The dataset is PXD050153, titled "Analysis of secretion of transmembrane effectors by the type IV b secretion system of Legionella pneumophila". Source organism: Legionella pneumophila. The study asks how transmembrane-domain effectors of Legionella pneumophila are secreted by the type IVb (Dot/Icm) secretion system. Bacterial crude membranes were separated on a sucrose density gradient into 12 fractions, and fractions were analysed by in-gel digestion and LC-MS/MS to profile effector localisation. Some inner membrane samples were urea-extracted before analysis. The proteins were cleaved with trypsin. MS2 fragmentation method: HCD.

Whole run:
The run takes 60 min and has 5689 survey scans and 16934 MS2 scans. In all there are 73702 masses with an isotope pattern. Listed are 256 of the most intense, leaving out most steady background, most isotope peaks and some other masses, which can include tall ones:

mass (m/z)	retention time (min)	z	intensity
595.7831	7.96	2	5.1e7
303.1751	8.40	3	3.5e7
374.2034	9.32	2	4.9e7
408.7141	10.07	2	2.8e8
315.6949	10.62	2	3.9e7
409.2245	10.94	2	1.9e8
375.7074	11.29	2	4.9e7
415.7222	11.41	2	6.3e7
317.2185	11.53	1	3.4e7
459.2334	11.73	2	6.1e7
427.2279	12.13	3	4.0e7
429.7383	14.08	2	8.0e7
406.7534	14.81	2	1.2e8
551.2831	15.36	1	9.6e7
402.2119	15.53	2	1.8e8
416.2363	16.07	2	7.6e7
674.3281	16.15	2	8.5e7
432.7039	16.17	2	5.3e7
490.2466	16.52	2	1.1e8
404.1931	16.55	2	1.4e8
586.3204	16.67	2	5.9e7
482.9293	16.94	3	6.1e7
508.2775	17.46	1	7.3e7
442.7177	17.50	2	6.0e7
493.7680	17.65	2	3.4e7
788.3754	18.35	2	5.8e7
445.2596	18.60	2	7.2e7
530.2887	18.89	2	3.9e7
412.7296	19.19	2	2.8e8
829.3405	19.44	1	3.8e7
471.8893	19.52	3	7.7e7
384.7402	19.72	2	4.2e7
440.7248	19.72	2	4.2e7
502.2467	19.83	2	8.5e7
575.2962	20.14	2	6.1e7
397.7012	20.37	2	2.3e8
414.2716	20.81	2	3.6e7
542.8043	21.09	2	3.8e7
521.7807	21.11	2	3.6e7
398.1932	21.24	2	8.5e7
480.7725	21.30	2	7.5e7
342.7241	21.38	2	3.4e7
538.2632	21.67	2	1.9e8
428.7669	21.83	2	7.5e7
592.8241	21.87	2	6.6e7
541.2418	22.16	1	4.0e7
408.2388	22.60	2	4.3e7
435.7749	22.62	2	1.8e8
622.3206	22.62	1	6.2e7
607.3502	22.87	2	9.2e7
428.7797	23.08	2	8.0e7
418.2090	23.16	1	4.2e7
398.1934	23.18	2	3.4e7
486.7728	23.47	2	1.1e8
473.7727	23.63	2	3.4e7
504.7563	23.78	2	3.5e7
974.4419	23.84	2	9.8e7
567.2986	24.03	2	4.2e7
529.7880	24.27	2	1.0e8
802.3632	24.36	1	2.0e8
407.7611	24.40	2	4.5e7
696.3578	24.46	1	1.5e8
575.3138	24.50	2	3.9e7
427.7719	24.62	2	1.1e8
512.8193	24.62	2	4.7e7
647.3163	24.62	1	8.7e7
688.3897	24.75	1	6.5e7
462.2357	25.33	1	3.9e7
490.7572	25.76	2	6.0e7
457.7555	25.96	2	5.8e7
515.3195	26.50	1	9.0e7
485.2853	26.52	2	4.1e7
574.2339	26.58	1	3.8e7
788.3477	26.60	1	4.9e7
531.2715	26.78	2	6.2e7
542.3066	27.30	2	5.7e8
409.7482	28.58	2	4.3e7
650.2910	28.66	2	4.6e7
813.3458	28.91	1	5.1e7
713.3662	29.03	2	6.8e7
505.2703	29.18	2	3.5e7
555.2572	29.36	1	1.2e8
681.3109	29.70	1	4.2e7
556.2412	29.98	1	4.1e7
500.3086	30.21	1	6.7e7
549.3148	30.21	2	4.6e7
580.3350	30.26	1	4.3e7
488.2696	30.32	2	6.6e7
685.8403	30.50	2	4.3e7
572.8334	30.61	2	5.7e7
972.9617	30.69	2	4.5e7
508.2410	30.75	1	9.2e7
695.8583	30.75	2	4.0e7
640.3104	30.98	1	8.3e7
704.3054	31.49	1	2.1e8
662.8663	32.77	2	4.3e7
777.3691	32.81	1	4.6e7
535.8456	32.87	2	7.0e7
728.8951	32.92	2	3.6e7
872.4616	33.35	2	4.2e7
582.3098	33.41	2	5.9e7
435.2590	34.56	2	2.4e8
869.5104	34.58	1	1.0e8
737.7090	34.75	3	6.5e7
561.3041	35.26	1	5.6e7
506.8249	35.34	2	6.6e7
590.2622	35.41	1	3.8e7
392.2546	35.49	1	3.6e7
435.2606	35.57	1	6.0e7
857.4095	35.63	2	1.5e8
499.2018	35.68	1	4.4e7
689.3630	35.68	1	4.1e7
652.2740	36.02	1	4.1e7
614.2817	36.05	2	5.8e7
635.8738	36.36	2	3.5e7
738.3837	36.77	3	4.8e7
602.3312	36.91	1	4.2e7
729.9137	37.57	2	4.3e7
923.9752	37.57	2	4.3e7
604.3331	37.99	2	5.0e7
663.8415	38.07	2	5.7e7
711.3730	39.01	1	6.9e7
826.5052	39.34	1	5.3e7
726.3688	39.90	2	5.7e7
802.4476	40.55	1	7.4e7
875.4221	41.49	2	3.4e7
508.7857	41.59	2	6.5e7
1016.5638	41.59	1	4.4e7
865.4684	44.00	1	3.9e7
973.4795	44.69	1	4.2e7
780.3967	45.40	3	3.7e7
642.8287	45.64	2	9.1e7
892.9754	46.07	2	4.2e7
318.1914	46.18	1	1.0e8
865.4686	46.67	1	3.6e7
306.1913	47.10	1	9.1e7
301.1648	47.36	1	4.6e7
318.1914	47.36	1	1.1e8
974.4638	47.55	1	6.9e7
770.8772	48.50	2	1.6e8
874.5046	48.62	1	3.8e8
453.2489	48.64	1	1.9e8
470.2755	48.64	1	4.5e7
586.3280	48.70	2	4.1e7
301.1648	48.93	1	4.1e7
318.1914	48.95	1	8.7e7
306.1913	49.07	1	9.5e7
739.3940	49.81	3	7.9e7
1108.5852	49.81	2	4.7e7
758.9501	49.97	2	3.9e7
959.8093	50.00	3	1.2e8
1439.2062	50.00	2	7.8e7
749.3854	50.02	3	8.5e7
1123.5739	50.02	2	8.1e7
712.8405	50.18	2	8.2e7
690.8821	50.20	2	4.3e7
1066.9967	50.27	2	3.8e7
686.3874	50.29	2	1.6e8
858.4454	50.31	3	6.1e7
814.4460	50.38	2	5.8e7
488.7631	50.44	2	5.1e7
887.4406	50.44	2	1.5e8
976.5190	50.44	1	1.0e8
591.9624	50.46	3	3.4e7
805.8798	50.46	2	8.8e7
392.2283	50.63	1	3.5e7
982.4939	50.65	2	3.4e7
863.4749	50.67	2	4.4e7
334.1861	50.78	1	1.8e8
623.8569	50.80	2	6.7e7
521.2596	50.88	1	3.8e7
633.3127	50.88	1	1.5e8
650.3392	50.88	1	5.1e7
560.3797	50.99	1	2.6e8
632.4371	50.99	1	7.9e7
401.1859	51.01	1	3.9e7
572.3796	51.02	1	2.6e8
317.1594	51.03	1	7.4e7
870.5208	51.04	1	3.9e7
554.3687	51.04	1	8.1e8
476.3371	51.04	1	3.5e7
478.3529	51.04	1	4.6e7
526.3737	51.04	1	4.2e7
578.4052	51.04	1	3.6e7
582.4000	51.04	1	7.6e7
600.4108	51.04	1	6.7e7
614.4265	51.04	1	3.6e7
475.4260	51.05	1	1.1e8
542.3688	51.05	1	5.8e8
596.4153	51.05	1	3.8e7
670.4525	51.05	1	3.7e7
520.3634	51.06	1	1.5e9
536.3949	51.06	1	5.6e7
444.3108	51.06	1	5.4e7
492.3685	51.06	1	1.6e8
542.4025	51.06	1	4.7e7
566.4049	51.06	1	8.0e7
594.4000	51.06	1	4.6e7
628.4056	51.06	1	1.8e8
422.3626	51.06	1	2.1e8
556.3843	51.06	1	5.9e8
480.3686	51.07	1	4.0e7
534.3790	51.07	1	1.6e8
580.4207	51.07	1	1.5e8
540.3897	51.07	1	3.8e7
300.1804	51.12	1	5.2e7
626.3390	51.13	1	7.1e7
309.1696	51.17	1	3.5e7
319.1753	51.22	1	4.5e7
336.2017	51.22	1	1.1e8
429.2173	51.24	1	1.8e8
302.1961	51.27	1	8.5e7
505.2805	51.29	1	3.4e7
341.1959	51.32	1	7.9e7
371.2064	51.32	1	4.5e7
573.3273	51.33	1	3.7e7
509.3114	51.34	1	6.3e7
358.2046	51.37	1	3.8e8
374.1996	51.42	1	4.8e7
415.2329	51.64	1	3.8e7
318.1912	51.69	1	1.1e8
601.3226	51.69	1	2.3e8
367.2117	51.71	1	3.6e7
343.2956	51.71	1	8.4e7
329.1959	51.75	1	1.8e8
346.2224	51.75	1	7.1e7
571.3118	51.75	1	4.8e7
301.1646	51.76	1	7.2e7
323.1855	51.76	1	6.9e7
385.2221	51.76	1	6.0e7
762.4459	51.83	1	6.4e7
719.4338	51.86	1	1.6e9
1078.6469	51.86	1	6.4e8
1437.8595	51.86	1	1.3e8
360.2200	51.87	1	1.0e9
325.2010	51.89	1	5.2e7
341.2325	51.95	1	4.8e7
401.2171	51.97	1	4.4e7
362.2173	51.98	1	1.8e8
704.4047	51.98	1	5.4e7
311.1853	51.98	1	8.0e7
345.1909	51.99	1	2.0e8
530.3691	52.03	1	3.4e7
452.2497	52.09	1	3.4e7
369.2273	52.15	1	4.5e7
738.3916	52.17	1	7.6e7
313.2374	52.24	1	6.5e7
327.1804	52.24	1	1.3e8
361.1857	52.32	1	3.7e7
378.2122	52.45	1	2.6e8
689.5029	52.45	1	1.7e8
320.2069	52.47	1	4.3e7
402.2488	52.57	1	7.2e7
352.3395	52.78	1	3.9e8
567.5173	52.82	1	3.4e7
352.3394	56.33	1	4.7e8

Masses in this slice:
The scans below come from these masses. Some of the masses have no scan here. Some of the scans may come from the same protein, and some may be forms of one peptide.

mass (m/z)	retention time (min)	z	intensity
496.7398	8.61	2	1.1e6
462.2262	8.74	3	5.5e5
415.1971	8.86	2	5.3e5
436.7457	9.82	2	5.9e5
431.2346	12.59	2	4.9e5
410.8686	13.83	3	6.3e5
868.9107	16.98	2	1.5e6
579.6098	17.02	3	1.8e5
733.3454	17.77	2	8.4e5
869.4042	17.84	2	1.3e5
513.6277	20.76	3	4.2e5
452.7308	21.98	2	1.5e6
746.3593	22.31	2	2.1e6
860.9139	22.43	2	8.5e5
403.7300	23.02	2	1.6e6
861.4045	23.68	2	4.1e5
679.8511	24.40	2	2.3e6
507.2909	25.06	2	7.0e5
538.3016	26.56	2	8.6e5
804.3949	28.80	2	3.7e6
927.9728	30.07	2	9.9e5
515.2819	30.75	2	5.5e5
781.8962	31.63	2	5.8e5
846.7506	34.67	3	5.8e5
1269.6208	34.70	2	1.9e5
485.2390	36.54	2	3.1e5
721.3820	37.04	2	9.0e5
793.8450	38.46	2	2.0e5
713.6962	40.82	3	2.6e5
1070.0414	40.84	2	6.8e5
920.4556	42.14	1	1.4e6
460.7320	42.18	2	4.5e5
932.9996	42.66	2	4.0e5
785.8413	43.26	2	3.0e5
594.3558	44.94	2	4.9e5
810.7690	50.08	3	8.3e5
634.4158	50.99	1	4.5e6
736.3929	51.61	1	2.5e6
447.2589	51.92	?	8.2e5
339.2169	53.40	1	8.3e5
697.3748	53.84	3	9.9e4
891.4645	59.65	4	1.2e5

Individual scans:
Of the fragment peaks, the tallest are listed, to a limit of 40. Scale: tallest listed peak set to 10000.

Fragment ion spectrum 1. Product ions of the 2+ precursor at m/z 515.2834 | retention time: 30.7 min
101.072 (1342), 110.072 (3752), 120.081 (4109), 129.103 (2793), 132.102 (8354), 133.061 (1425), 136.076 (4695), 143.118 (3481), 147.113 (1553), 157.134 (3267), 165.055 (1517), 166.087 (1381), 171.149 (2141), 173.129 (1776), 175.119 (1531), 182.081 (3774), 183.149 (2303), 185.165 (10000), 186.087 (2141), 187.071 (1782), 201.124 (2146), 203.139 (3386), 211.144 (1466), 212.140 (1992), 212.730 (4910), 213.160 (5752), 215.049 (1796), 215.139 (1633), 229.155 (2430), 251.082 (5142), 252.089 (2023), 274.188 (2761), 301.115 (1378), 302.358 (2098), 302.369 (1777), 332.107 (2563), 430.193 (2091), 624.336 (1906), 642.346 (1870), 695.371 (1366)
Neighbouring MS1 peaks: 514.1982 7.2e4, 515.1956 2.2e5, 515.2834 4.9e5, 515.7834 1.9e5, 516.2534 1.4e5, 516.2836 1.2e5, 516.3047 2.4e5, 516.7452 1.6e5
Identified fragments: y1 132.102, y2 203.139, b2 213.160, b7 642.346, b7-H2O 624.336, b8-H2O 695.371, a2 185.165, int. DAN 301.115
Sequences that fit:
* VLTGGVDANAL	medium, 80%

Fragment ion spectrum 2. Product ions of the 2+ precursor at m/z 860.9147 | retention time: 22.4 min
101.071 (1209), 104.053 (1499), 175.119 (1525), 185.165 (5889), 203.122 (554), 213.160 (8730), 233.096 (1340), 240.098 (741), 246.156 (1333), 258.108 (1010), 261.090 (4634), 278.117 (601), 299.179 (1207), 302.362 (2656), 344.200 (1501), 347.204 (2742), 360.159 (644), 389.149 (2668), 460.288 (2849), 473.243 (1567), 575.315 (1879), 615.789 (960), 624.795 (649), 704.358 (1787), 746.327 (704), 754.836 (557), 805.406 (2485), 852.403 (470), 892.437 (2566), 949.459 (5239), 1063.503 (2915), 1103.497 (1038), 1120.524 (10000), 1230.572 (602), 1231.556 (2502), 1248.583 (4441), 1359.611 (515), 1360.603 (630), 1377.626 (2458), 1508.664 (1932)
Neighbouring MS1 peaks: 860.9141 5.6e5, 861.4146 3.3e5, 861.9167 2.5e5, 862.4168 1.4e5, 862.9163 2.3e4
Identified fragments: y1 175.119, y2 246.156, y3 347.204, y4 460.288, y5 575.315, y6 704.358, y7 805.406, y8 892.437, y9 949.459, y10 1063.503, y11 1120.524, y12 1248.583, y12(2+) 624.795, y13 1377.626, y14 1508.664, y14(2+) 754.836, b2 213.160, b3 344.200, b4 473.243, y11-NH3 1103.497, y12-H2O 1230.572, y12-NH3 1231.556, y12-H2O(2+) 615.789, y13-H2O 1359.611, y13-NH3 1360.603, y14-NH3(2+) 746.327, a2 185.165, precursor-NH3(2+) 852.403, int. ME-CO 233.096, int. EQ-H2O 240.098, int. EQ 258.108, int. ME 261.090, int. VME 360.159, int. MEQ 389.149, Q immonium 101.071, M immonium 104.053
Sequences that fit:
* LVMEQGNGSTEDLTAR	high, 99%

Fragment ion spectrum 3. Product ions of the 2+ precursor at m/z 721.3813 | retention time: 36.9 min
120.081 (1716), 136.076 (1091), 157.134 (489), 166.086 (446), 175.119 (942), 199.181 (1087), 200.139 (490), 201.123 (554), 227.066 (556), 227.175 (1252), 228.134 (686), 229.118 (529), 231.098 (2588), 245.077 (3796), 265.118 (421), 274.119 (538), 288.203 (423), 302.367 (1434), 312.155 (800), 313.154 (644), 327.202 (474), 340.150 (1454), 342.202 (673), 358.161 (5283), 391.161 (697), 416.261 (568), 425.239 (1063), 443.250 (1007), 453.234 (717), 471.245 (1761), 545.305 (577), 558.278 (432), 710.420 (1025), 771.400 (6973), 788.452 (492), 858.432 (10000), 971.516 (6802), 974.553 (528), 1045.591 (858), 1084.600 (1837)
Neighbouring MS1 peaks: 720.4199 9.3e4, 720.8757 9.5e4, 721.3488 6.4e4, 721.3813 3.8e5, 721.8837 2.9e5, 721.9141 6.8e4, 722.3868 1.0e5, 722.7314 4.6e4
Identified fragments: y1 175.119, y3 416.261, y4 545.305, y6 771.400, y7 858.432, y8 971.516, y9 1084.600, b2 245.077, b3 358.161, b4 471.245, b2-H2O 227.066, b3-H2O 340.150, b4-H2O 453.234, a4 443.250, int. LL-CO 199.181, int. LS 201.123, int. LL 227.175, int. DL 229.118, int. DLL 342.202
Sequences that fit:
* EDLLLSPEELQR	high, 99%

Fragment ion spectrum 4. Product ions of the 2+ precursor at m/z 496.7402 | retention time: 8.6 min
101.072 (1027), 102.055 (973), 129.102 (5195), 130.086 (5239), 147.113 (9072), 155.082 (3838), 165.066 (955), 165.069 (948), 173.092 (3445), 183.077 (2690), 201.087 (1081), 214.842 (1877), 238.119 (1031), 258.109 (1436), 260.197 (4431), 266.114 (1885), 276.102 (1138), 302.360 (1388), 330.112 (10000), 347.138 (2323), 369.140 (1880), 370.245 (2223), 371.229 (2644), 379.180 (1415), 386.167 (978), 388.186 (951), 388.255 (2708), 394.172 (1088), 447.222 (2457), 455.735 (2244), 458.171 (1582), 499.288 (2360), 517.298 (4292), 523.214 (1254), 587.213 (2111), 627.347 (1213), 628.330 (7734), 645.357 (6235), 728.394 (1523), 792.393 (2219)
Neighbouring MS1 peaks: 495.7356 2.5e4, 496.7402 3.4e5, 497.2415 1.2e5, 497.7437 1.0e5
Identified fragments: y1 147.113, y2 260.197, y3 388.255, y4 517.298, y5 645.357, y6 792.393, b2 201.087, y1-H2O 129.102, y1-NH3 130.086, y3-H2O 370.245, y3-NH3 371.229, y4-H2O 499.288, y5-H2O 627.347, y5-NH3 628.330, y6-CH4SO 728.394, y6-NH3(2+) 388.186, b2-H2O 183.077, b3-H2O 330.112, b4-H2O 458.171, b5-H2O 587.213, a1 102.055, a2 173.092, int. QE 258.109, int. M[+15.9949]Q 276.102, int. AM[+15.9949]Q 347.138, int. QEQ 386.167, Q immonium 101.072
Sequences that fit:
* EAM[+15.9949]QEQLK	high, 99%

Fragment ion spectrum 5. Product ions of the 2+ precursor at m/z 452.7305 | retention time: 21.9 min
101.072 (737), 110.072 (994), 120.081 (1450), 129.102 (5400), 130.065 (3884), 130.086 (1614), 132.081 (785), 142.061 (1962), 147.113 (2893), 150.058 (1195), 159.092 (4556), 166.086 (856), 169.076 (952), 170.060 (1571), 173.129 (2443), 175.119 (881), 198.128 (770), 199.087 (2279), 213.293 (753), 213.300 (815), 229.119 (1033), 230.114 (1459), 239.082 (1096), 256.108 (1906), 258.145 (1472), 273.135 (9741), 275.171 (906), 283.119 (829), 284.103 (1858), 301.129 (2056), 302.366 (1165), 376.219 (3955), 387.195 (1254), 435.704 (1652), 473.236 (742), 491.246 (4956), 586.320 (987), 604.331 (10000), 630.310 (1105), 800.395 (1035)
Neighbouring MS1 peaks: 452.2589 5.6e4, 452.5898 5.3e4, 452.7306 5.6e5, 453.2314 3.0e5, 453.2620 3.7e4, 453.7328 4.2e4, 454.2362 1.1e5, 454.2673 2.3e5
Identified fragments: y1 147.113, y2 275.171, y3 376.219, y4 491.246, y5 604.331, b2 301.129, y1-H2O 129.102, y1-NH3 130.086, y2-NH3 258.145, y4-H2O 473.236, y5-H2O 586.320, y6-NH3(2+) 387.195, b2-H2O 283.119, b2-NH3 284.103, a2 273.135, int. LD 229.119, int. TQ 230.114, Q immonium 101.072, W immonium 159.092
Sequences that fit:
* NWLDTQK	high, 99%

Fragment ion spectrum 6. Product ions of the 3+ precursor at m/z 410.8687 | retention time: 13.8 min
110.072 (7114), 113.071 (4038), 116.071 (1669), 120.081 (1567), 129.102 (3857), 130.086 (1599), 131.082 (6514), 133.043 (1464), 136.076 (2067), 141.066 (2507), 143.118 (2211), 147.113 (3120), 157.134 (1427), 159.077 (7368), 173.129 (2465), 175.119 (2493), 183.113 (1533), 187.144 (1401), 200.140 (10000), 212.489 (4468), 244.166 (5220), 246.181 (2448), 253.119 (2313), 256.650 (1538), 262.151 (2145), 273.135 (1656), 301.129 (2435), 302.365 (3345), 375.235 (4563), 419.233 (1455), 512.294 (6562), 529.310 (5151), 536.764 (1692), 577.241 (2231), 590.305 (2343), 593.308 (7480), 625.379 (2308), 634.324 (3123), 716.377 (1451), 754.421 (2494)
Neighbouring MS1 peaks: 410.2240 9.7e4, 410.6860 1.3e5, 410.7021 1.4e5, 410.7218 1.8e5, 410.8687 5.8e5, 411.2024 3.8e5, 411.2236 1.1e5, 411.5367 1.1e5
Identified fragments: y1 175.119, y2 262.151, y3 375.235, y4 512.294, y4(2+) 256.650, y5 625.379, y6 754.421, y9(2+) 536.764, b2 159.077, b2-H2O 141.066, a2 131.082, H immonium 110.072
Sequences that fit:
* GTGNM[+15.9949]EIHLSR	high, 99%

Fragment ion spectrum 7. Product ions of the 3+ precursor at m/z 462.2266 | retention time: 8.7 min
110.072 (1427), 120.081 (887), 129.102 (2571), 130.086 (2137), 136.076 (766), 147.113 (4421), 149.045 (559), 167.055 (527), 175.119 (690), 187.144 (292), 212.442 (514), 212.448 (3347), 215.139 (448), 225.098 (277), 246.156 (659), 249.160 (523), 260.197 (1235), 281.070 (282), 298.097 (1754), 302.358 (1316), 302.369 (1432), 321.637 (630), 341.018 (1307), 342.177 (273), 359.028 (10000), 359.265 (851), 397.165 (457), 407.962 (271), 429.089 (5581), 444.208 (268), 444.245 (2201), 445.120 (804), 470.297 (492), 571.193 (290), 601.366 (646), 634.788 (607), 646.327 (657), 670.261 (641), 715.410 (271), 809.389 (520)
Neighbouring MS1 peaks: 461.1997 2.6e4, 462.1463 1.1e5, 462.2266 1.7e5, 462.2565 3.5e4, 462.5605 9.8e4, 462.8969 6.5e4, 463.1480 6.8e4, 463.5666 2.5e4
Identified fragments: y1 147.113, y2 260.197, y3 359.265, y5 601.366, y6 715.410, b3 397.165, b6 670.261, y1-H2O 129.102, y1-NH3 130.086, y4-NH3 470.297, y11-NH3(2+) 634.788, int. NQV 342.177, H immonium 110.072
Sequences that fit:
* VC[+57.0215]HSGENNQVIK	high, 99%

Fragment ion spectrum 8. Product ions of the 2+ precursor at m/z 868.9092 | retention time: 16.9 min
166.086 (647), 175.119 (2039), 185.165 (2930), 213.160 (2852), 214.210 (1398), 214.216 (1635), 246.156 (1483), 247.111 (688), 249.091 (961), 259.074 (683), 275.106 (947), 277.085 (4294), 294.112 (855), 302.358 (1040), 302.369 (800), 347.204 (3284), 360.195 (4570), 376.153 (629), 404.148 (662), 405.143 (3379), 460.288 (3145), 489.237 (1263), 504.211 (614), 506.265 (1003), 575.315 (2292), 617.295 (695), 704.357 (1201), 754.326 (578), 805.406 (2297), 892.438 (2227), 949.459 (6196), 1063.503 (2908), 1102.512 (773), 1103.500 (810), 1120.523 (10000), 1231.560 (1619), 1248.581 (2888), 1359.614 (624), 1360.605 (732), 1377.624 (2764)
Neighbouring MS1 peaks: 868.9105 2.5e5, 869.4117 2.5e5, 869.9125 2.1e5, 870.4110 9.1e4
Against scan 2, this peptide measures about 15.99 Da heavier. The peaks in common include scan 2's y6, y7, y8, y9, y10, y11, y12 and y13. Shifted by that mass: that scan's b3 to 360.195, b4 to 489.237.
Identified fragments: y1 175.119, y2 246.156, y3 347.204, y4 460.288, y5 575.315, y6 704.357, y7 805.406, y8 892.438, y9 949.459, y10 1063.503, y11 1120.523, y12 1248.581, y13 1377.624, b2 213.160, b3 360.195, b4 489.237, b5 617.295, y11-H2O 1102.512, y11-NH3 1103.500, y12-NH3 1231.560, y13-H2O 1359.614, y13-NH3 1360.605, y14-NH3(2+) 754.326, a2 185.165, int. VM[+15.9949] 247.111, int. M[+15.9949]E-CO 249.091, int. M[+15.9949]E-H2O 259.074, int. M[+15.9949]E 277.085, int. VM[+15.9949]E 376.153, int. M[+15.9949]EQ 405.143, int. VM[+15.9949]EQ 504.211
Sequences that fit:
* LVM[+15.9949]EQGNGSTEDLTAR	high, 99%

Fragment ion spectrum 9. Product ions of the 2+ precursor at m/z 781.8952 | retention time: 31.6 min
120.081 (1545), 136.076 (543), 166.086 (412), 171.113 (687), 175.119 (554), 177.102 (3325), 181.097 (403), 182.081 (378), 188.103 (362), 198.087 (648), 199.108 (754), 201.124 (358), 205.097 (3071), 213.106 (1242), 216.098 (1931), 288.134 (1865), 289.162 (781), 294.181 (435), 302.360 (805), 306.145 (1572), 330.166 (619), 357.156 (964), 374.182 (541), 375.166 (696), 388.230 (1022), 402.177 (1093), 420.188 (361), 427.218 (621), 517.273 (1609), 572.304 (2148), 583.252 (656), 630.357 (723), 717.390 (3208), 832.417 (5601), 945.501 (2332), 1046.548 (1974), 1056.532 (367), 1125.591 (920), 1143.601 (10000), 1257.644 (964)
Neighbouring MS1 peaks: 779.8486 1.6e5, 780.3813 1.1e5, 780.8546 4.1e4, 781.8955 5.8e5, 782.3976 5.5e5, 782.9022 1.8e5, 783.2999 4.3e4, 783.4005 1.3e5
Identified fragments: y1 175.119, y2 289.162, y3 388.230, y4 517.273, y5 630.357, y6 717.390, y7 832.417, y8 945.501, y9 1046.548, y10 1143.601, y10(2+) 572.304, y11 1257.644, b2 205.097, b3 306.145, b4 420.188, y10-H2O 1125.591, b3-H2O 288.134, b4-H2O 402.177, a2 177.102, int. PT-CO 171.113, int. PT-H2O 181.097, int. TN-CO 188.103, int. TN-H2O 198.087, int. PT 199.108, int. SI 201.124, int. TN 216.098, int. TID 330.166, int. PTID 427.218, F immonium 120.081
Sequences that fit:
* GFTNPTIDSIEVNR	high, 99%

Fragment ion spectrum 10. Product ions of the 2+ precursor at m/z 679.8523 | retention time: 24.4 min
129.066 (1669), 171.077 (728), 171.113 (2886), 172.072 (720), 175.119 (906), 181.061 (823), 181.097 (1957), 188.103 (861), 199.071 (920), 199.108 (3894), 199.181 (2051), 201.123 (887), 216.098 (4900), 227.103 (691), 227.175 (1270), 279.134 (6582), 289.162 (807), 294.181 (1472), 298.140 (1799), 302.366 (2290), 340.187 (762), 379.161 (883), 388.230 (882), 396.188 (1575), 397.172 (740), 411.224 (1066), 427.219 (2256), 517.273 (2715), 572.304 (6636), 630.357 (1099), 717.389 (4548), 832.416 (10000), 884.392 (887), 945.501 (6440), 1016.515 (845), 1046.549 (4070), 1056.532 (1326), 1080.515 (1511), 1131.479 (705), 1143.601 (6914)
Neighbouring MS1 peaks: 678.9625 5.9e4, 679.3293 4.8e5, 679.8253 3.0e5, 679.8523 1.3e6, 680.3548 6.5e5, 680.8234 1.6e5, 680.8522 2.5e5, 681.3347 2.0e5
Relative to scan 9, the neutral mass is about 204.09 Da lighter. Recurring here: scan 9's y4, y5, y6, y7, y8, y9, y10 and y10(2+). Moved by the same mass: that scan's b4 to 216.098 (b2 here).
Identified fragments: y1 175.119, y2 289.162, y3 388.230, y4 517.273, y5 630.357, y6 717.389, y7 832.416, y8 945.501, y9 1046.549, y10 1143.601, y10(2+) 572.304, b2 216.098, b2-NH3 199.071, b4-H2O 396.188, b4-NH3 397.172, a2 188.103, int. PT-CO 171.113, int. PT-H2O 181.097, int. PT 199.108, int. SI 201.123, int. PTID 427.219
Sequences that fit:
* TNPTIDSIEVNR	high, 99%

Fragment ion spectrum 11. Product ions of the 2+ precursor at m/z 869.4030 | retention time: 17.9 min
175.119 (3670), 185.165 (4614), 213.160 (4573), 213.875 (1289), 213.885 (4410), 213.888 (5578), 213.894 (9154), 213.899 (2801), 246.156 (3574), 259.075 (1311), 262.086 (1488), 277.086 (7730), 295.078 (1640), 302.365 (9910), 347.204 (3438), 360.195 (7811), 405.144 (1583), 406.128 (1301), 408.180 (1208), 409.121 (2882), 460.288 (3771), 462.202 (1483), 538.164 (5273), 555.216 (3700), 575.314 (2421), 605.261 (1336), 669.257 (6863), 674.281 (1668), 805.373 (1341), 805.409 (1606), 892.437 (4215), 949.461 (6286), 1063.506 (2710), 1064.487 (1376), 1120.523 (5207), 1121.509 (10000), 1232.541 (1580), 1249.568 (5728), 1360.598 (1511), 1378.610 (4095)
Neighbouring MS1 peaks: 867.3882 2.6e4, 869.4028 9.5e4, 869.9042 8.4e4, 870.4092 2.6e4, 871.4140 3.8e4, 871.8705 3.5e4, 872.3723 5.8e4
Relative to scan 8, the neutral mass is about 0.99 Da heavier. Shared peaks include that scan's y1, y2, y3, y4, y5, y7, y8 and y9. Shifted by that mass: scan 8's y10 to 1064.487, y11 to 1121.509, y12 to 1249.568, y13 to 1378.610.
Identified fragments: y1 175.119, y2 246.156, y3 347.204, y4 460.288, y5 575.314, y7 805.409, y8 892.437, y9 949.461, y10 1064.487, y11 1121.509, y12 1249.568, y13 1378.610, b2 213.160, b3 360.195, y12-NH3 1232.541, y13-H2O 1360.598, a2 185.165, int. M[+15.9949]E-H2O 259.075, int. M[+15.9949]E 277.086, int. M[+15.9949]EQ 405.144
Sequences that fit:
* LVM[+15.9949]EQGN[+0.9840]GSTEDLTAR	fairly high, 85%
* LVM[+15.9949]EQ[+0.9840]GNGSTEDLTAR	very low, 10%
Positional isomers that this scan does not fully resolve.

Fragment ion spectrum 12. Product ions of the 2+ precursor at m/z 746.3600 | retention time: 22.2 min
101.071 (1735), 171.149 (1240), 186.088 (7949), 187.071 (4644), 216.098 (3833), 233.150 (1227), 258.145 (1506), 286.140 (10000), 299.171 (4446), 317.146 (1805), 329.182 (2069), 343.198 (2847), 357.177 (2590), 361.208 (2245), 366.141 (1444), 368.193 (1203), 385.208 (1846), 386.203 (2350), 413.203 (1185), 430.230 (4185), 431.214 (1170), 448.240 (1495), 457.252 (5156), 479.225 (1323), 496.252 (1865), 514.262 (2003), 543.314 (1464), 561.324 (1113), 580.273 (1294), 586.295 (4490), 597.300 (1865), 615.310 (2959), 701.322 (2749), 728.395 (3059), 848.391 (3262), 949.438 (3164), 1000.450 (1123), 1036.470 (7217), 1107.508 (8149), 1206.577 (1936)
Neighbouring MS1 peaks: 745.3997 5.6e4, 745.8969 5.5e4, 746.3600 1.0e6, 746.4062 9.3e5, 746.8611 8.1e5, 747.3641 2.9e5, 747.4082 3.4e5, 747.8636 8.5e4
Identified fragments: y4 457.252, y5 586.295, y6 701.322, y7 848.391, y8 949.438, y9 1036.470, y10 1107.508, y11 1206.577, b2 187.071, b3 286.140, b4 385.208, a3 258.145, int. AN 186.088
Sequences that fit:
* GEVVASTFDEPANR	high, 99%

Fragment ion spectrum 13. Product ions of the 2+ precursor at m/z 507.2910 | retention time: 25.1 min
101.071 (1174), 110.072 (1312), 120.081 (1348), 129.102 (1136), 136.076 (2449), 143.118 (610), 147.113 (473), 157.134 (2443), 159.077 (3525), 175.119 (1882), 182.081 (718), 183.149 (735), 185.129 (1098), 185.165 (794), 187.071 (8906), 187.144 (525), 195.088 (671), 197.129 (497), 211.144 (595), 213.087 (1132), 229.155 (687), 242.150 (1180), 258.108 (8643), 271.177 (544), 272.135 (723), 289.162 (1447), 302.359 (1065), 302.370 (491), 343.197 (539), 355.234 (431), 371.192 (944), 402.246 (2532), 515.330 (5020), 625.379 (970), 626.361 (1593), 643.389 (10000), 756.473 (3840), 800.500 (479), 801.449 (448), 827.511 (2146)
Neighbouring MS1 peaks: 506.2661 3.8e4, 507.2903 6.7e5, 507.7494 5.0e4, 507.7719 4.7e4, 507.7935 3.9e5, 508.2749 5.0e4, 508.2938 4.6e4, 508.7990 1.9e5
Identified fragments: y1 175.119, y2 289.162, y3 402.246, y4 515.330, y5 643.389, y6 756.473, y7 827.511, b2 187.071, b3 258.108, b4 371.192, y2-NH3 272.135, y5-NH3 626.361, a2 159.077, a4 343.197, int. AI-CO 157.134, int. AI 185.129, int. IQ 242.150, int. IQI 355.234, Q immonium 101.071
Sequences that fit:
* DAAIQIINR	high, 99%

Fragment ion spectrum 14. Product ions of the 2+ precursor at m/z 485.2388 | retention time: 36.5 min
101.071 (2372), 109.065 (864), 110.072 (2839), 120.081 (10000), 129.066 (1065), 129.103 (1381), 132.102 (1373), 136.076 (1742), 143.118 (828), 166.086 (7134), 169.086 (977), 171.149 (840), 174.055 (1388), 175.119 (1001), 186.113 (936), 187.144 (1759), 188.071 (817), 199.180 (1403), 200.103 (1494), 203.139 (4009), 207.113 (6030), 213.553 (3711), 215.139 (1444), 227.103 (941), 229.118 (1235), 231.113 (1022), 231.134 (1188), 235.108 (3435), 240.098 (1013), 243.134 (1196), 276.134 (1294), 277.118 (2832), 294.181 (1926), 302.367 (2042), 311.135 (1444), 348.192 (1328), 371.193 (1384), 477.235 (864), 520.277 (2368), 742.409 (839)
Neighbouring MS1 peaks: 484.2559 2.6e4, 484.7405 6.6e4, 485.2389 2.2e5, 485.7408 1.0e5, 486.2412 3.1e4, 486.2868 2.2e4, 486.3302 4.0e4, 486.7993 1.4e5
Identified fragments: y1 166.086, b2 235.108, b3 348.192, b4 477.235, y2-H2O 276.134, y2-NH3 277.118, a2 207.113, int. IEQ 371.193, Q immonium 101.071, F immonium 120.081
Sequences that fit:
* SFIEQAQF	fairly high, 95%

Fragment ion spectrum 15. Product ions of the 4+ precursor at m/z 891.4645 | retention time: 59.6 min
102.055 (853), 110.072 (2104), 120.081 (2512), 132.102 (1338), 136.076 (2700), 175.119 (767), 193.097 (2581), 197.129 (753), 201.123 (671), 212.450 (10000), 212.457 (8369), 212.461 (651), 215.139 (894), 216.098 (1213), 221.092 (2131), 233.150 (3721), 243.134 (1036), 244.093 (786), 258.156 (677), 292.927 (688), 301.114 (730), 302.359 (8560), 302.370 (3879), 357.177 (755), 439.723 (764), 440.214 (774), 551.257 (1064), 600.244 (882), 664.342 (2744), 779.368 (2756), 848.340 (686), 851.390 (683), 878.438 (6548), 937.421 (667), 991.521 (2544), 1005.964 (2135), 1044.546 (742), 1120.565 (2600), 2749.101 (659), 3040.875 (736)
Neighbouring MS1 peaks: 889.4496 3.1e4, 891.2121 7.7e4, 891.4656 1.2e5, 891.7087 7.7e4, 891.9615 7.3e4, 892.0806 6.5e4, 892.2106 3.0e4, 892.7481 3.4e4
Identified fragments: no assignments
Sequences that fit: no reliable match

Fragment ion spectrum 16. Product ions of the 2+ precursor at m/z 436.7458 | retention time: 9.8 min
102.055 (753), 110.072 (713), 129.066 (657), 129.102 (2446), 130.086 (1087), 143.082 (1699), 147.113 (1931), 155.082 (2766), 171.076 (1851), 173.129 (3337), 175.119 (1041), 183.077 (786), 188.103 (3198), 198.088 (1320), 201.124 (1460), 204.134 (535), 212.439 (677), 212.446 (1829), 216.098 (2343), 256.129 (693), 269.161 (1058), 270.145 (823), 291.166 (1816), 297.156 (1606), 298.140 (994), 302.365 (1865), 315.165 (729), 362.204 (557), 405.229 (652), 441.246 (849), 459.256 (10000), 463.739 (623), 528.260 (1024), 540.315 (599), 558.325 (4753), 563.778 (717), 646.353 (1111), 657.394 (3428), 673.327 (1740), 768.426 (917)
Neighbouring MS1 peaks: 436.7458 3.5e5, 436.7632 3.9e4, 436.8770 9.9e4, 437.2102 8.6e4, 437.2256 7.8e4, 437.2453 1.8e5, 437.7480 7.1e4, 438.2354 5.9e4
Identified fragments: y1 147.113, y2 204.134, y3 291.166, y4 362.204, y5 459.256, y6 558.325, y7 657.394, b2 216.098, b3 315.165, y1-H2O 129.102, y1-NH3 130.086, y5-H2O 441.246, y6-H2O 540.315, b2-H2O 198.088, b3-H2O 297.156, b3-NH3 298.140, a2 188.103, int. TV-CO 173.129, int. TV 201.124, int. PAS 256.129
Sequences that fit:
* NTVVPASGK	high, 99%

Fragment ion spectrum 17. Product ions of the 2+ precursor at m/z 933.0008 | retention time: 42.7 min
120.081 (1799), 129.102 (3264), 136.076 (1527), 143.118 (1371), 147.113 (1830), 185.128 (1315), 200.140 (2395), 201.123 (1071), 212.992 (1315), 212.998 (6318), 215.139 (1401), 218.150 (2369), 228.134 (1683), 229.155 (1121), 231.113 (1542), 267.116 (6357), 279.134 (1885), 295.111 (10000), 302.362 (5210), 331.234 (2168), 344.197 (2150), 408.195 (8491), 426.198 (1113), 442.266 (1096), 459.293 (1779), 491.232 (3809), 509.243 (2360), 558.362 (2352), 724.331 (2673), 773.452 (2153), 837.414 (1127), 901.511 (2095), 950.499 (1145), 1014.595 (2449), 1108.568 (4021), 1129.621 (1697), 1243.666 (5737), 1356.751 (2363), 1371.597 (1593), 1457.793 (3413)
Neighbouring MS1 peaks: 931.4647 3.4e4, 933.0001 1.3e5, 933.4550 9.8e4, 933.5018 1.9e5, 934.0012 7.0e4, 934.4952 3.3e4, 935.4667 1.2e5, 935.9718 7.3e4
Identified fragments: y1 147.113, y2 218.150, y3 331.234, y4 459.293, y5 558.362, y7 773.452, y8 901.511, y9 1014.595, y10 1129.621, y11 1243.666, y12 1356.751, y13 1457.793, b2 295.111, b3 408.195, b4 509.243, y1-H2O 129.102, y2-H2O 200.140, y2-NH3 201.123, y4-NH3 442.266, b2-CH4SO 231.113, b3-CH4SO 344.197, b4-H2O 491.232, a2 267.116, int. LA 185.128, int. LT 215.139, int. IN 228.134, F immonium 120.081
Sequences that fit:
* M[+15.9949]FLTINDLQSQVQLAK	high, 99%

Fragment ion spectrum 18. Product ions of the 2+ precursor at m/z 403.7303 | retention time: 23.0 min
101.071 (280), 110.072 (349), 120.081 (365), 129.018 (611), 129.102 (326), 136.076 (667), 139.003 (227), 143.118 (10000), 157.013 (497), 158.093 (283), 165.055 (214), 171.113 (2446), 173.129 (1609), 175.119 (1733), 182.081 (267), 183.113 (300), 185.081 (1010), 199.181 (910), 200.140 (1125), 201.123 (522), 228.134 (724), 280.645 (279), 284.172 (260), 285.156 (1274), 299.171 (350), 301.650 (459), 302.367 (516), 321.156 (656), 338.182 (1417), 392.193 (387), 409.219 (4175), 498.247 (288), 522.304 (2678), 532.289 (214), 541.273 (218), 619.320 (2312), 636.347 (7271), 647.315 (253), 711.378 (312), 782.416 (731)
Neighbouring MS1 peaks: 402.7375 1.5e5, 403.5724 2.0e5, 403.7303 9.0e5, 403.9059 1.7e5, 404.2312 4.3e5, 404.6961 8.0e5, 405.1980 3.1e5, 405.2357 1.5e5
Identified fragments: y1 175.119, y2 338.182, y3 409.219, y4 522.304, y5 636.347, b2 171.113, b3 285.156, y1-NH3 158.093, y2-NH3 321.156, y3-NH3 392.193, y5-NH3 619.320, a2 143.118, int. LN-CO 200.140, int. LN 228.134, int. NLA 299.171, Y immonium 136.076
Sequences that fit:
* GLNLAYR	high, 99%

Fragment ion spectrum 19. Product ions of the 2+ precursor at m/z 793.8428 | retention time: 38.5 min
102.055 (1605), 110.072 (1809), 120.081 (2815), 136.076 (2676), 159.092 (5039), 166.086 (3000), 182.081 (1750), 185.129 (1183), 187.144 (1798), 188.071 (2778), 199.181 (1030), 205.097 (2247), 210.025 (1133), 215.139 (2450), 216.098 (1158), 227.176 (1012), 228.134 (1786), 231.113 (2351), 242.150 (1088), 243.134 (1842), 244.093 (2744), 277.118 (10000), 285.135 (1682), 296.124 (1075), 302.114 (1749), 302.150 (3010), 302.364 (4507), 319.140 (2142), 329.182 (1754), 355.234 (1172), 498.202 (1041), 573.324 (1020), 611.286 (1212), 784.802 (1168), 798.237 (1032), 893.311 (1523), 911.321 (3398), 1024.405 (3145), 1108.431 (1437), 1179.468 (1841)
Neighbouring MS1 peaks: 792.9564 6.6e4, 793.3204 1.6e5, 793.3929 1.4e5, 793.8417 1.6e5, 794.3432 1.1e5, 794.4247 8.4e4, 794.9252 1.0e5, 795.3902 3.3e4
Identified fragments: y1 166.086, b2 227.176, b3 355.234, b9 1108.431, b10 1179.468, y2-H2O 277.118, a2 199.181, int. LQS 329.182, E immonium 102.055, F immonium 120.081
Sequences that fit:
* ILQSM[+15.9949]DEC[+57.0215]DAIEF	medium, 75%

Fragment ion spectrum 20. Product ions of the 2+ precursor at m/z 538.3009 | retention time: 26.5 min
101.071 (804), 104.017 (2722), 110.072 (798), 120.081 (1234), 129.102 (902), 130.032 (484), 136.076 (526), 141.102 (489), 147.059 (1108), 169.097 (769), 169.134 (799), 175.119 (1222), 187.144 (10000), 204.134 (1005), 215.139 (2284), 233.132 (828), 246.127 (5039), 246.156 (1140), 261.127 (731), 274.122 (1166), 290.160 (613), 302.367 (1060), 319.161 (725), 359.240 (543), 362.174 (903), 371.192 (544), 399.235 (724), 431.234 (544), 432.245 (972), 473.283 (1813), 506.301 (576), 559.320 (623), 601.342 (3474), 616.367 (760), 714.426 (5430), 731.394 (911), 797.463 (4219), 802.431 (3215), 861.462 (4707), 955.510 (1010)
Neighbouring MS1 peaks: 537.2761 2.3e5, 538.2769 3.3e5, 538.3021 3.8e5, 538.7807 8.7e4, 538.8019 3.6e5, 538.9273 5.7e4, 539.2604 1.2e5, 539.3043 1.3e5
Identified fragments: y1 175.119, y2 246.156, y3 359.240, y4 473.283, y5 601.342, y6 714.426, y7 861.462, y7(2+) 431.234, b2 215.139, b3 362.174, y7-CH4SO 797.463, y7-CH4SO(2+) 399.235, a2 187.144, precursor-CH4SO(2+) 506.301, int. LM[+15.9949]-CO 233.132, int. LM[+15.9949] 261.127, Q immonium 101.071
Sequences that fit:
* TLM[+15.9949]LQNIAR	high, 99%

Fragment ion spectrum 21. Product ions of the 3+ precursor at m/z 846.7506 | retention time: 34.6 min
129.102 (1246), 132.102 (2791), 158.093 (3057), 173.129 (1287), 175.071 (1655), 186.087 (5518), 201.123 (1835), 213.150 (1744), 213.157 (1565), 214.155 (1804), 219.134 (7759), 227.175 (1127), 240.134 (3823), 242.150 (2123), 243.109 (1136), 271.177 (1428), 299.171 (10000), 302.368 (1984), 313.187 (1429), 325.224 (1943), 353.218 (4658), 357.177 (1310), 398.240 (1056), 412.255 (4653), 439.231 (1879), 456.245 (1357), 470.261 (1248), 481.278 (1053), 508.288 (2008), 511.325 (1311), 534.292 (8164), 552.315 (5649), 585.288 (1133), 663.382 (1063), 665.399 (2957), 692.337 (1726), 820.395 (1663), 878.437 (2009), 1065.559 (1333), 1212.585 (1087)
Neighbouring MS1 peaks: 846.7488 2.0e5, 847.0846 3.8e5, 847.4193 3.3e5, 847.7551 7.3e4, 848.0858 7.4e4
Identified fragments: y1 132.102, y2 219.134, y11 1212.585, b2 186.087, b3 299.171, b4 412.255, b5 511.325, y2-H2O 201.123, a2 158.093, a3 271.177, int. PQHSLE 692.337
Sequences that fit:
* NAILVNQSEDELPQHSLEQSSSL	fairly high, 90%

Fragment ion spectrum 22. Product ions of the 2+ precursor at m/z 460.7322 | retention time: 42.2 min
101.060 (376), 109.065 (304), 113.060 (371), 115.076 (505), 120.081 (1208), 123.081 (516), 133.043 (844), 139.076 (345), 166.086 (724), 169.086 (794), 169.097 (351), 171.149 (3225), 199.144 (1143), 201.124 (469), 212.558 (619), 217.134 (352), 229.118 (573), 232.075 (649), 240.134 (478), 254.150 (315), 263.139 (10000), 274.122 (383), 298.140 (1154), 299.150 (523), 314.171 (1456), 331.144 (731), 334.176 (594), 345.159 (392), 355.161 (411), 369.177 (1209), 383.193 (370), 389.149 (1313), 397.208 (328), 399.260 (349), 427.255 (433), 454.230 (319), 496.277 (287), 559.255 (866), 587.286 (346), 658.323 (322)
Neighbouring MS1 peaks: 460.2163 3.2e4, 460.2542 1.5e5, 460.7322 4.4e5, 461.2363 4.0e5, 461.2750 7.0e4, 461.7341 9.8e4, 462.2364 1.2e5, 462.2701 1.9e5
Identified fragments: y1 166.086, y2 263.139, y3 334.176, b2 199.144, b3 314.171, b4 427.255, b5 587.286, b6 658.323, a2 171.149, a4 399.260, int. AP 169.097, int. DL-CO 201.124, int. DL 229.118, int. C[+57.0215]A 232.075, int. LC[+57.0215] 274.122, int. LC[+57.0215]A 345.159, int. DLC[+57.0215] 389.149, F immonium 120.081, C(cam) immonium 133.043
Sequences that fit:
* VVDLC[+57.0215]APF	high, 99%

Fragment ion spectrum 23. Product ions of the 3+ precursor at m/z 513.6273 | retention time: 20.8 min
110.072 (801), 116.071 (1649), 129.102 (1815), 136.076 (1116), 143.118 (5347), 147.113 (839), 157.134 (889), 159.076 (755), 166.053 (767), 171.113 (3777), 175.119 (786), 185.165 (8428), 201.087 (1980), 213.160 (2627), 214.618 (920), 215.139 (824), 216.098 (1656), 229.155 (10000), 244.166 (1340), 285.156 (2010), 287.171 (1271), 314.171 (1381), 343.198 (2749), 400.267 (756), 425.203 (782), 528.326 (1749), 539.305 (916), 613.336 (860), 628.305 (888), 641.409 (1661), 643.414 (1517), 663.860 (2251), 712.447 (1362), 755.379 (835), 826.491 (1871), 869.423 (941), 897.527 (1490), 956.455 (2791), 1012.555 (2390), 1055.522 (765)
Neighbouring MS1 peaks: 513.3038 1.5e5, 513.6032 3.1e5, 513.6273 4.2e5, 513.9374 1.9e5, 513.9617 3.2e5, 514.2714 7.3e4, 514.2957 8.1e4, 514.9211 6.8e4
Identified fragments: y1 147.113, y2 244.166, y3 400.267, y4 528.326, y5 641.409, y6 712.447, y7 826.491, y8 897.527, y9 1012.555, y12(2+) 613.336, y13(2+) 663.860, b2 213.160, y1-H2O 129.102, a2 185.165, int. TGG 216.098
Sequences that fit:
* VLTGGVDANALQRPK	high, 99%

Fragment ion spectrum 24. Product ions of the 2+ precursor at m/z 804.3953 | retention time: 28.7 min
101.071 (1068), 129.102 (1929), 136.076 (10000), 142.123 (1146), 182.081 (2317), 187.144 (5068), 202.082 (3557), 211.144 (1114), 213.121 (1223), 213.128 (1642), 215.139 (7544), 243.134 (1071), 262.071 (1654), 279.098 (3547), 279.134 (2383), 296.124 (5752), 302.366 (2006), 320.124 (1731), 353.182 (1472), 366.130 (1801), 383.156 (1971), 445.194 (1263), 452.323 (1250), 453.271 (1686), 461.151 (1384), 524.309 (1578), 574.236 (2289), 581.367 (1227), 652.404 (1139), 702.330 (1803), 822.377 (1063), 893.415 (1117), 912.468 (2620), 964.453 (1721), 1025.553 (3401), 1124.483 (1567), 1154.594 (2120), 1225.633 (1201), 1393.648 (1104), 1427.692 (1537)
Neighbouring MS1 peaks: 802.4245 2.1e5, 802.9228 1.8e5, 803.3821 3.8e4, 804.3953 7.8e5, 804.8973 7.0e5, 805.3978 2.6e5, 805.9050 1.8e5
Identified fragments: y1 182.081, y2 296.124, y3 383.156, y12 1393.648, b2 215.139, b4 445.194, b5 574.236, b6 702.330, b8 912.468, b9 1025.553, b10 1154.594, b11 1225.633, y2-NH3 279.098, y3-NH3 366.130, a2 187.144, int. SN 202.082, int. PL 211.144, int. IE 243.134, int. KPLI 452.323, int. PLIE 453.271, int. TDDE 461.151, int. PLIEA 524.309, Y immonium 136.076
Sequences that fit:
* ITDDEKPLIEASNY	high, 99%

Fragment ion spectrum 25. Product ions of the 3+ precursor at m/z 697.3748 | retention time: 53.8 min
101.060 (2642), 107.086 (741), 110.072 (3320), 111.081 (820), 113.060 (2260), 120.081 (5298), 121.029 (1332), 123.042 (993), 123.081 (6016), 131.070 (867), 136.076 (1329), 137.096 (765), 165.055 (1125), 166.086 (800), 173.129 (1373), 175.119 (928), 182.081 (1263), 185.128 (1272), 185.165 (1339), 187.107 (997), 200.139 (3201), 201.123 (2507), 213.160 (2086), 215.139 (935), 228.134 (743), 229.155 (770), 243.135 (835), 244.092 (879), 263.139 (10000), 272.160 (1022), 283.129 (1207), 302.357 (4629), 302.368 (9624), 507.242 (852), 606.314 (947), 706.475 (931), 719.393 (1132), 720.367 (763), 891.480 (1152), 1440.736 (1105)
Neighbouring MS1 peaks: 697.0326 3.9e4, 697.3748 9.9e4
Identified fragments: y5 507.242, y6 606.314, y7 719.393, y9 891.480, b2 228.134, a2 200.139
Sequences that fit:
* NIEEGGSLTIIATALVDTGSK picked at isotope +1	fairly high, 85%

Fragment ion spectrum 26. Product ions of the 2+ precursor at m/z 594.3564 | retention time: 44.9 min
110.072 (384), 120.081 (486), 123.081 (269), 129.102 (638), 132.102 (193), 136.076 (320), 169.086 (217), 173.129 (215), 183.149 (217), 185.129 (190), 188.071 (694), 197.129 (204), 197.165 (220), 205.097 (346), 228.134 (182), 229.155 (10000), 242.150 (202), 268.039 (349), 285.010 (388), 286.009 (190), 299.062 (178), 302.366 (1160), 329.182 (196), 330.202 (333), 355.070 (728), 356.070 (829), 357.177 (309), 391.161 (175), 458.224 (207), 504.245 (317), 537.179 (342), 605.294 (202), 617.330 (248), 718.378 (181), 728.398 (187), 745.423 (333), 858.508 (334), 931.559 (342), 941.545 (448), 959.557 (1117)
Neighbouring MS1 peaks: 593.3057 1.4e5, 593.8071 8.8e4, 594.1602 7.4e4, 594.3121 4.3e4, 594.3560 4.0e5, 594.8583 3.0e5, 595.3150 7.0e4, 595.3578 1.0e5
Identified fragments: y1 132.102, y2 229.155, y3 330.202, b6 745.423, b7 858.508, b8 959.557, b6-NH3 728.398, b8-H2O 941.545, a8 931.559, int. NL 228.134, int. NLT 329.182, int. ENL 357.177, int. FEN 391.161, int. ENLT 458.224, int. LFEN 504.245, F immonium 120.081
Sequences that fit:
* KILFENLTPL	medium, 75%

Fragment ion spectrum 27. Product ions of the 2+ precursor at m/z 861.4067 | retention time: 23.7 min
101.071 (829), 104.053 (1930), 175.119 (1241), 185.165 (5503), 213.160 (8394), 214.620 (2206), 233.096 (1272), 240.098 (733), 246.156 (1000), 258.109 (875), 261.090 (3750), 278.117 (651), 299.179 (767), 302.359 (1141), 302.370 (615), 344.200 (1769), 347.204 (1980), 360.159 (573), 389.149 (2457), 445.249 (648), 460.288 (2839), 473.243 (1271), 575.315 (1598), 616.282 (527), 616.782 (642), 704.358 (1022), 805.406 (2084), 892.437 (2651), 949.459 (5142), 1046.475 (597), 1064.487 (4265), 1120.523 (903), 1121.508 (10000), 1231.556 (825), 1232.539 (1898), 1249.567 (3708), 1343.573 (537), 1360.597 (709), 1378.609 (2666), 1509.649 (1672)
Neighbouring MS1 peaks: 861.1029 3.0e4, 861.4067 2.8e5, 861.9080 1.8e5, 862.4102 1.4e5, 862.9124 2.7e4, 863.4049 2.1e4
Against scan 2, the neutral mass is about 0.98 Da heavier. Shared peaks include that scan's y2, y3, y4, y5, y6, y7, y8 and y9. Shifted by that mass: scan 2's y10 to 1064.487, y11 to 1121.508, y12 to 1249.567, y13 to 1378.609, y14 to 1509.649.
Identified fragments: y1 175.119, y2 246.156, y3 347.204, y4 460.288, y5 575.315, y6 704.358, y7 805.406, y8 892.437, y9 949.459, y10 1064.487, y11 1121.508, y12 1249.567, y13 1378.609, y14 1509.649, b2 213.160, b3 344.200, b4 473.243, y10-H2O 1046.475, y12-H2O 1231.556, y12-NH3 1232.539, y12-H2O(2+) 616.282, y13-H2O 1360.597, a2 185.165, a4 445.249, int. ME-CO 233.096, int. EQ-H2O 240.098, int. EQ 258.109, int. ME 261.090, int. VME 360.159, int. MEQ 389.149, Q immonium 101.071, M immonium 104.053, y12-H2O(2+) M+1 616.782
Sequences that fit:
* LVMEQGN[+0.9840]GSTEDLTAR	high, 99%

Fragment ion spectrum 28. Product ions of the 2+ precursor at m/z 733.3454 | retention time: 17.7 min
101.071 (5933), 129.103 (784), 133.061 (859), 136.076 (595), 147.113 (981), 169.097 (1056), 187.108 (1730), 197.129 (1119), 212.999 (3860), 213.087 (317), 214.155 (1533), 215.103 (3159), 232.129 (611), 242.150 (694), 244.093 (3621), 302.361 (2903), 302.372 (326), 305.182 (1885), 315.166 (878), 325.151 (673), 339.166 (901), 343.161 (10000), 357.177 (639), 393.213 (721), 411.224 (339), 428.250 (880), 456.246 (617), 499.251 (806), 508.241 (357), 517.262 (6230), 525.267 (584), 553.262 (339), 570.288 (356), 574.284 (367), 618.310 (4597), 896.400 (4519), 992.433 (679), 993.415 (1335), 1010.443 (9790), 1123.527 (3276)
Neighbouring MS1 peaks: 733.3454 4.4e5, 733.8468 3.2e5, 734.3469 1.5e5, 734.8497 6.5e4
Identified fragments: y1 147.113, y3 305.182, y5 517.262, y6 618.310, y8 896.400, y9 1010.443, y10 1123.527, b2 215.103, b3 343.161, b4 456.246, b5 570.288, y1-H2O 129.103, y5-H2O 499.251, y9-H2O 992.433, y9-NH3 993.415, b3-H2O 325.151, b5-NH3 553.262, a2 187.108, a3 315.166, a4 428.250, int. PD 213.087, int. QI-CO 214.155, int. QI 242.150, int. DQ 244.093, int. DQI 357.177, Q immonium 101.071, Y immonium 136.076
Sequences that fit:
* VDQINYDTPDSAK	high, 99%

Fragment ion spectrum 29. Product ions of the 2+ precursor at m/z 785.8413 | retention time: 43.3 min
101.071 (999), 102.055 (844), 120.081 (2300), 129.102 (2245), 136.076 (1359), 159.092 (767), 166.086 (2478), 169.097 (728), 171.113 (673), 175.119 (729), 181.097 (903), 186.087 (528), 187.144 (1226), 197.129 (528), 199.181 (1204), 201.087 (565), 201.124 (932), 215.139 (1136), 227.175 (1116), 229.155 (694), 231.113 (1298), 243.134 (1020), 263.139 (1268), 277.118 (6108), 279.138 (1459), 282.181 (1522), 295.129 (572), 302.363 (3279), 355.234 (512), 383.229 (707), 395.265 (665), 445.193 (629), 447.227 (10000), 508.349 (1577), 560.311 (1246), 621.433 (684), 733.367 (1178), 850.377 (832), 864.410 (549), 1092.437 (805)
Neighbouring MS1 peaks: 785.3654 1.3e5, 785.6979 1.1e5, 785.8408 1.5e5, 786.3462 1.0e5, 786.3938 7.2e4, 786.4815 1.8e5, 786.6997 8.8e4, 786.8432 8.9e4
Identified fragments: y1 166.086, y2 295.129, b2 227.175, b3 355.234, b9 1092.437, y2-H2O 277.118, a2 199.181, Q immonium 101.071, E immonium 102.055, F immonium 120.081
Sequences that fit:
* ILQSMDEC[+57.0215]DAIEF	fairly high, 85%

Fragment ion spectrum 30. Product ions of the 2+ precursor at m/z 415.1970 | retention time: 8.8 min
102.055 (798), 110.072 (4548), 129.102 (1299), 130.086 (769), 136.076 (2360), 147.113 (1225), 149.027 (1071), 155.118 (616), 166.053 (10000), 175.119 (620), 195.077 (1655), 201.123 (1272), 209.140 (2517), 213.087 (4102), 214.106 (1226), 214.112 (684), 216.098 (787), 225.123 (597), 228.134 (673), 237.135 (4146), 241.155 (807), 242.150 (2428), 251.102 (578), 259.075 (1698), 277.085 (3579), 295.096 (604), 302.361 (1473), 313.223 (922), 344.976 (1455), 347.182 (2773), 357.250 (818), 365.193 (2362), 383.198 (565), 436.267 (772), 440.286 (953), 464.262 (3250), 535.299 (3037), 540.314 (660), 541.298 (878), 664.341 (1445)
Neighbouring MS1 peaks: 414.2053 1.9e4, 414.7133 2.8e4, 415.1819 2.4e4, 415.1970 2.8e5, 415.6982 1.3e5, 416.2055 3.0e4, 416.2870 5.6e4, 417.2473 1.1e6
Identified fragments: y1 166.053, y2 295.096, b2 237.135, b3 365.193, b4 464.262, b5 535.299, b6 664.341, y2-H2O 277.085, b3-H2O 347.182, a2 209.140, a4 436.267, precursor-CH4SO(2+) 383.198, int. VQ 228.134, E immonium 102.055, H immonium 110.072
Sequences that fit:
* HVQVAEM[+15.9949]	high, 99%

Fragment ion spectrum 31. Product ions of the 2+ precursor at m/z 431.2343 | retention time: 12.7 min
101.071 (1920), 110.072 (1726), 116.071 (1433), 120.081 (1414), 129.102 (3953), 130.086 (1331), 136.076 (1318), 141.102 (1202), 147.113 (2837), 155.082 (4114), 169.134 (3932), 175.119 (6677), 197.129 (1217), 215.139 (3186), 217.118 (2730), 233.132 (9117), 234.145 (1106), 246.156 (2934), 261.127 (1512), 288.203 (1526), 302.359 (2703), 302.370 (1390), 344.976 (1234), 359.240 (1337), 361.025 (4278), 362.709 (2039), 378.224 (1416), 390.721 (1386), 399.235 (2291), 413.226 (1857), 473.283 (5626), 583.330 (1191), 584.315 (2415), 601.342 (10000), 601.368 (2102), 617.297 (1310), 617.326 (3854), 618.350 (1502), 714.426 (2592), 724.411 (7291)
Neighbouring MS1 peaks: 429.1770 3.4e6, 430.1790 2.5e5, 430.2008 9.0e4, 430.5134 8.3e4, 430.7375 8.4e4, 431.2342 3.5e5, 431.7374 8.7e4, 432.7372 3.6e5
Relative to scan 20, the neutral mass is about 214.13 Da lighter. The peaks in common include scan 20's y1, y2, y3, y4, y5 and y6.
Identified fragments: y1 175.119, y2 246.156, y3 359.240, y4 473.283, y5 601.342, y6 714.426, b2 261.127, y5-NH3 584.315, b2-CH4SO 197.129, a2 233.132, precursor-CH4SO(2+) 399.235, Q immonium 101.071
Sequences that fit:
* M[+15.9949]LQNIAR	high, 99%

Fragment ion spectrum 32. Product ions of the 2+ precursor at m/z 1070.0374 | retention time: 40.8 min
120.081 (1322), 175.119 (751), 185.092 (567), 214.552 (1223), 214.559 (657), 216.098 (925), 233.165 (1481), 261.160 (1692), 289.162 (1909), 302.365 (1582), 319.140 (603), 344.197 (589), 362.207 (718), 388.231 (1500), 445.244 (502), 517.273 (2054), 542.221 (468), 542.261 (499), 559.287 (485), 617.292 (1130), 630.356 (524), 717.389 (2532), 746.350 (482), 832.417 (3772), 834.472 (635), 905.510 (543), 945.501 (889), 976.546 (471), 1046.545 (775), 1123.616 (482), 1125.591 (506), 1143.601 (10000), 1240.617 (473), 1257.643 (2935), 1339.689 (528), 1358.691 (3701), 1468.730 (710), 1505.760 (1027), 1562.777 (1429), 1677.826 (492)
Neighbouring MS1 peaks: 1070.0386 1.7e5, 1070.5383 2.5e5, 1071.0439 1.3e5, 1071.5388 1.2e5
Against scan 9, this peptide measures about 576.28 Da heavier. The peaks in common include scan 9's y4, y5, y6, y7, y8, y9, y10 and y11.
Identified fragments: y1 175.119, y2 289.162, y3 388.231, y4 517.273, y5 630.356, y6 717.389, y7 832.417, y8 945.501, y9 1046.545, y10 1143.601, y11 1257.643, y12 1358.691, y13 1505.760, y14 1562.777, b2 261.160, b3 362.207, y10-H2O 1125.591, y11-NH3 1240.617, b3-H2O 344.197, b4-H2O 445.244, b5-H2O 559.287, b6-NH3 617.292, a2 233.165, int. TN 216.098, int. NGF 319.140, F immonium 120.081
Sequences that fit:
* LFTTNGFTNPTIDSIEVNR	high, 99%

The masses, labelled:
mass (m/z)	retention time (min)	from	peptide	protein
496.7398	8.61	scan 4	EAM[+15.9949]QEQLK	Lpg2637 family Dot/Icm T4SS effector (A0AAN5PGJ0)
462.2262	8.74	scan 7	VC[+57.0215]HSGENNQVIK	Lpg2637 family Dot/Icm T4SS effector (A0AAN5PGJ0)
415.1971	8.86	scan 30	HVQVAEM[+15.9949]	rho
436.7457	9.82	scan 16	NTVVPASGK	rho
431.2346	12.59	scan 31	M[+15.9949]LQNIAR	rho
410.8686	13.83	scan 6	GTGNM[+15.9949]EIHLSR	rho
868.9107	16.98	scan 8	LVM[+15.9949]EQGNGSTEDLTAR	rho
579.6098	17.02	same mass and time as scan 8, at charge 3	LVM[+15.9949]EQGNGSTEDLTAR	rho
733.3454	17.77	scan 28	VDQINYDTPDSAK	rho
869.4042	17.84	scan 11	LVM[+15.9949]EQGN[+0.9840]GSTEDLTAR (site uncertain)	rho
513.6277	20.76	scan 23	VLTGGVDANALQRPK	rho
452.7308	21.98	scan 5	NWLDTQK	Lpg2637 family Dot/Icm T4SS effector (A0AAN5PGJ0)
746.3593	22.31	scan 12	GEVVASTFDEPANR	rho
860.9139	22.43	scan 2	LVMEQGNGSTEDLTAR	rho
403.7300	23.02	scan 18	GLNLAYR	Lpg2637 family Dot/Icm T4SS effector (A0AAN5PGJ0)
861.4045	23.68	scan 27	LVMEQGN[+0.9840]GSTEDLTAR	rho
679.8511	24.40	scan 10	TNPTIDSIEVNR	Lpg2637 family Dot/Icm T4SS effector (A0AAN5PGJ0)
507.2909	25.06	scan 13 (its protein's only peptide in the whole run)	DAAIQIINR	lptE (rests on one peptide)
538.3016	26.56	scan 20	TLM[+15.9949]LQNIAR	rho
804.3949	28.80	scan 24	ITDDEKPLIEASNY	Lpg2637 family Dot/Icm T4SS effector (A0AAN5PGJ0)
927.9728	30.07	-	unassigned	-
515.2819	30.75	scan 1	VLTGGVDANAL (uncertain)	rho, if the peptide is right
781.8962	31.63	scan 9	GFTNPTIDSIEVNR	Lpg2637 family Dot/Icm T4SS effector (A0AAN5PGJ0)
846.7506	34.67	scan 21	NAILVNQSEDELPQHSLEQSSSL	Lpg2637 family Dot/Icm T4SS effector (A0AAN5PGJ0)
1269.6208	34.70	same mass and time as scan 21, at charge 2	NAILVNQSEDELPQHSLEQSSSL	Lpg2637 family Dot/Icm T4SS effector (A0AAN5PGJ0)
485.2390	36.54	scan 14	SFIEQAQF	DUF962 domain-containing protein (A0AAN5PJ60)
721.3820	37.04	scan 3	EDLLLSPEELQR	rho
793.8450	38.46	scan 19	ILQSM[+15.9949]DEC[+57.0215]DAIEF (uncertain)	rho, if the peptide is right
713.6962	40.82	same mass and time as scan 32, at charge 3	LFTTNGFTNPTIDSIEVNR	Lpg2637 family Dot/Icm T4SS effector (A0AAN5PGJ0)
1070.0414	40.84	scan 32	LFTTNGFTNPTIDSIEVNR	Lpg2637 family Dot/Icm T4SS effector (A0AAN5PGJ0)
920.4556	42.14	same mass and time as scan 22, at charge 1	VVDLC[+57.0215]APF	rho
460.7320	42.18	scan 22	VVDLC[+57.0215]APF	rho
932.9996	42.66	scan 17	M[+15.9949]FLTINDLQSQVQLAK	Lpg2637 family Dot/Icm T4SS effector (A0AAN5PGJ0)
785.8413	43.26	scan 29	ILQSMDEC[+57.0215]DAIEF	rho
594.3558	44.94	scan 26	KILFENLTPL (uncertain)	rho, if the peptide is right
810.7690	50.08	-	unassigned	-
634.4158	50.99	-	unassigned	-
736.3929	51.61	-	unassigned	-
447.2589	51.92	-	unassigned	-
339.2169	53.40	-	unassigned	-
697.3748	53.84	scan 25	NIEEGGSLTIIATALVDTGSK picked at isotope +1	rho
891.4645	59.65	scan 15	unassigned	-

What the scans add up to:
- Scans 2, 3, 6, 8, 11, 12, 16, 20, 22, 23, 25, 27, 28, 29, 30 and 31: 13 peptides of Transcription termination factor Rho (rho, A0A0C9P9X4). These scans cover residues 116-128, 145-168, 185-193, 225-245, 275-298, 306-326, 337-347, 368-379 and 386-398 of its 420 residues. Scans 1, 19 and 26 may belong here too.
- Scans 4, 5, 7, 9, 10, 17, 18, 21, 24 and 32: 10 peptides of Lpg2637 family Dot/Icm T4SS effector (JBJ86_00670, A0AAN5PGJ0). These scans cover residues 1-16, 25-31, 52-59, 68-90, 111-122, 152-158, 262-280 and 385-398 of its 403 residues.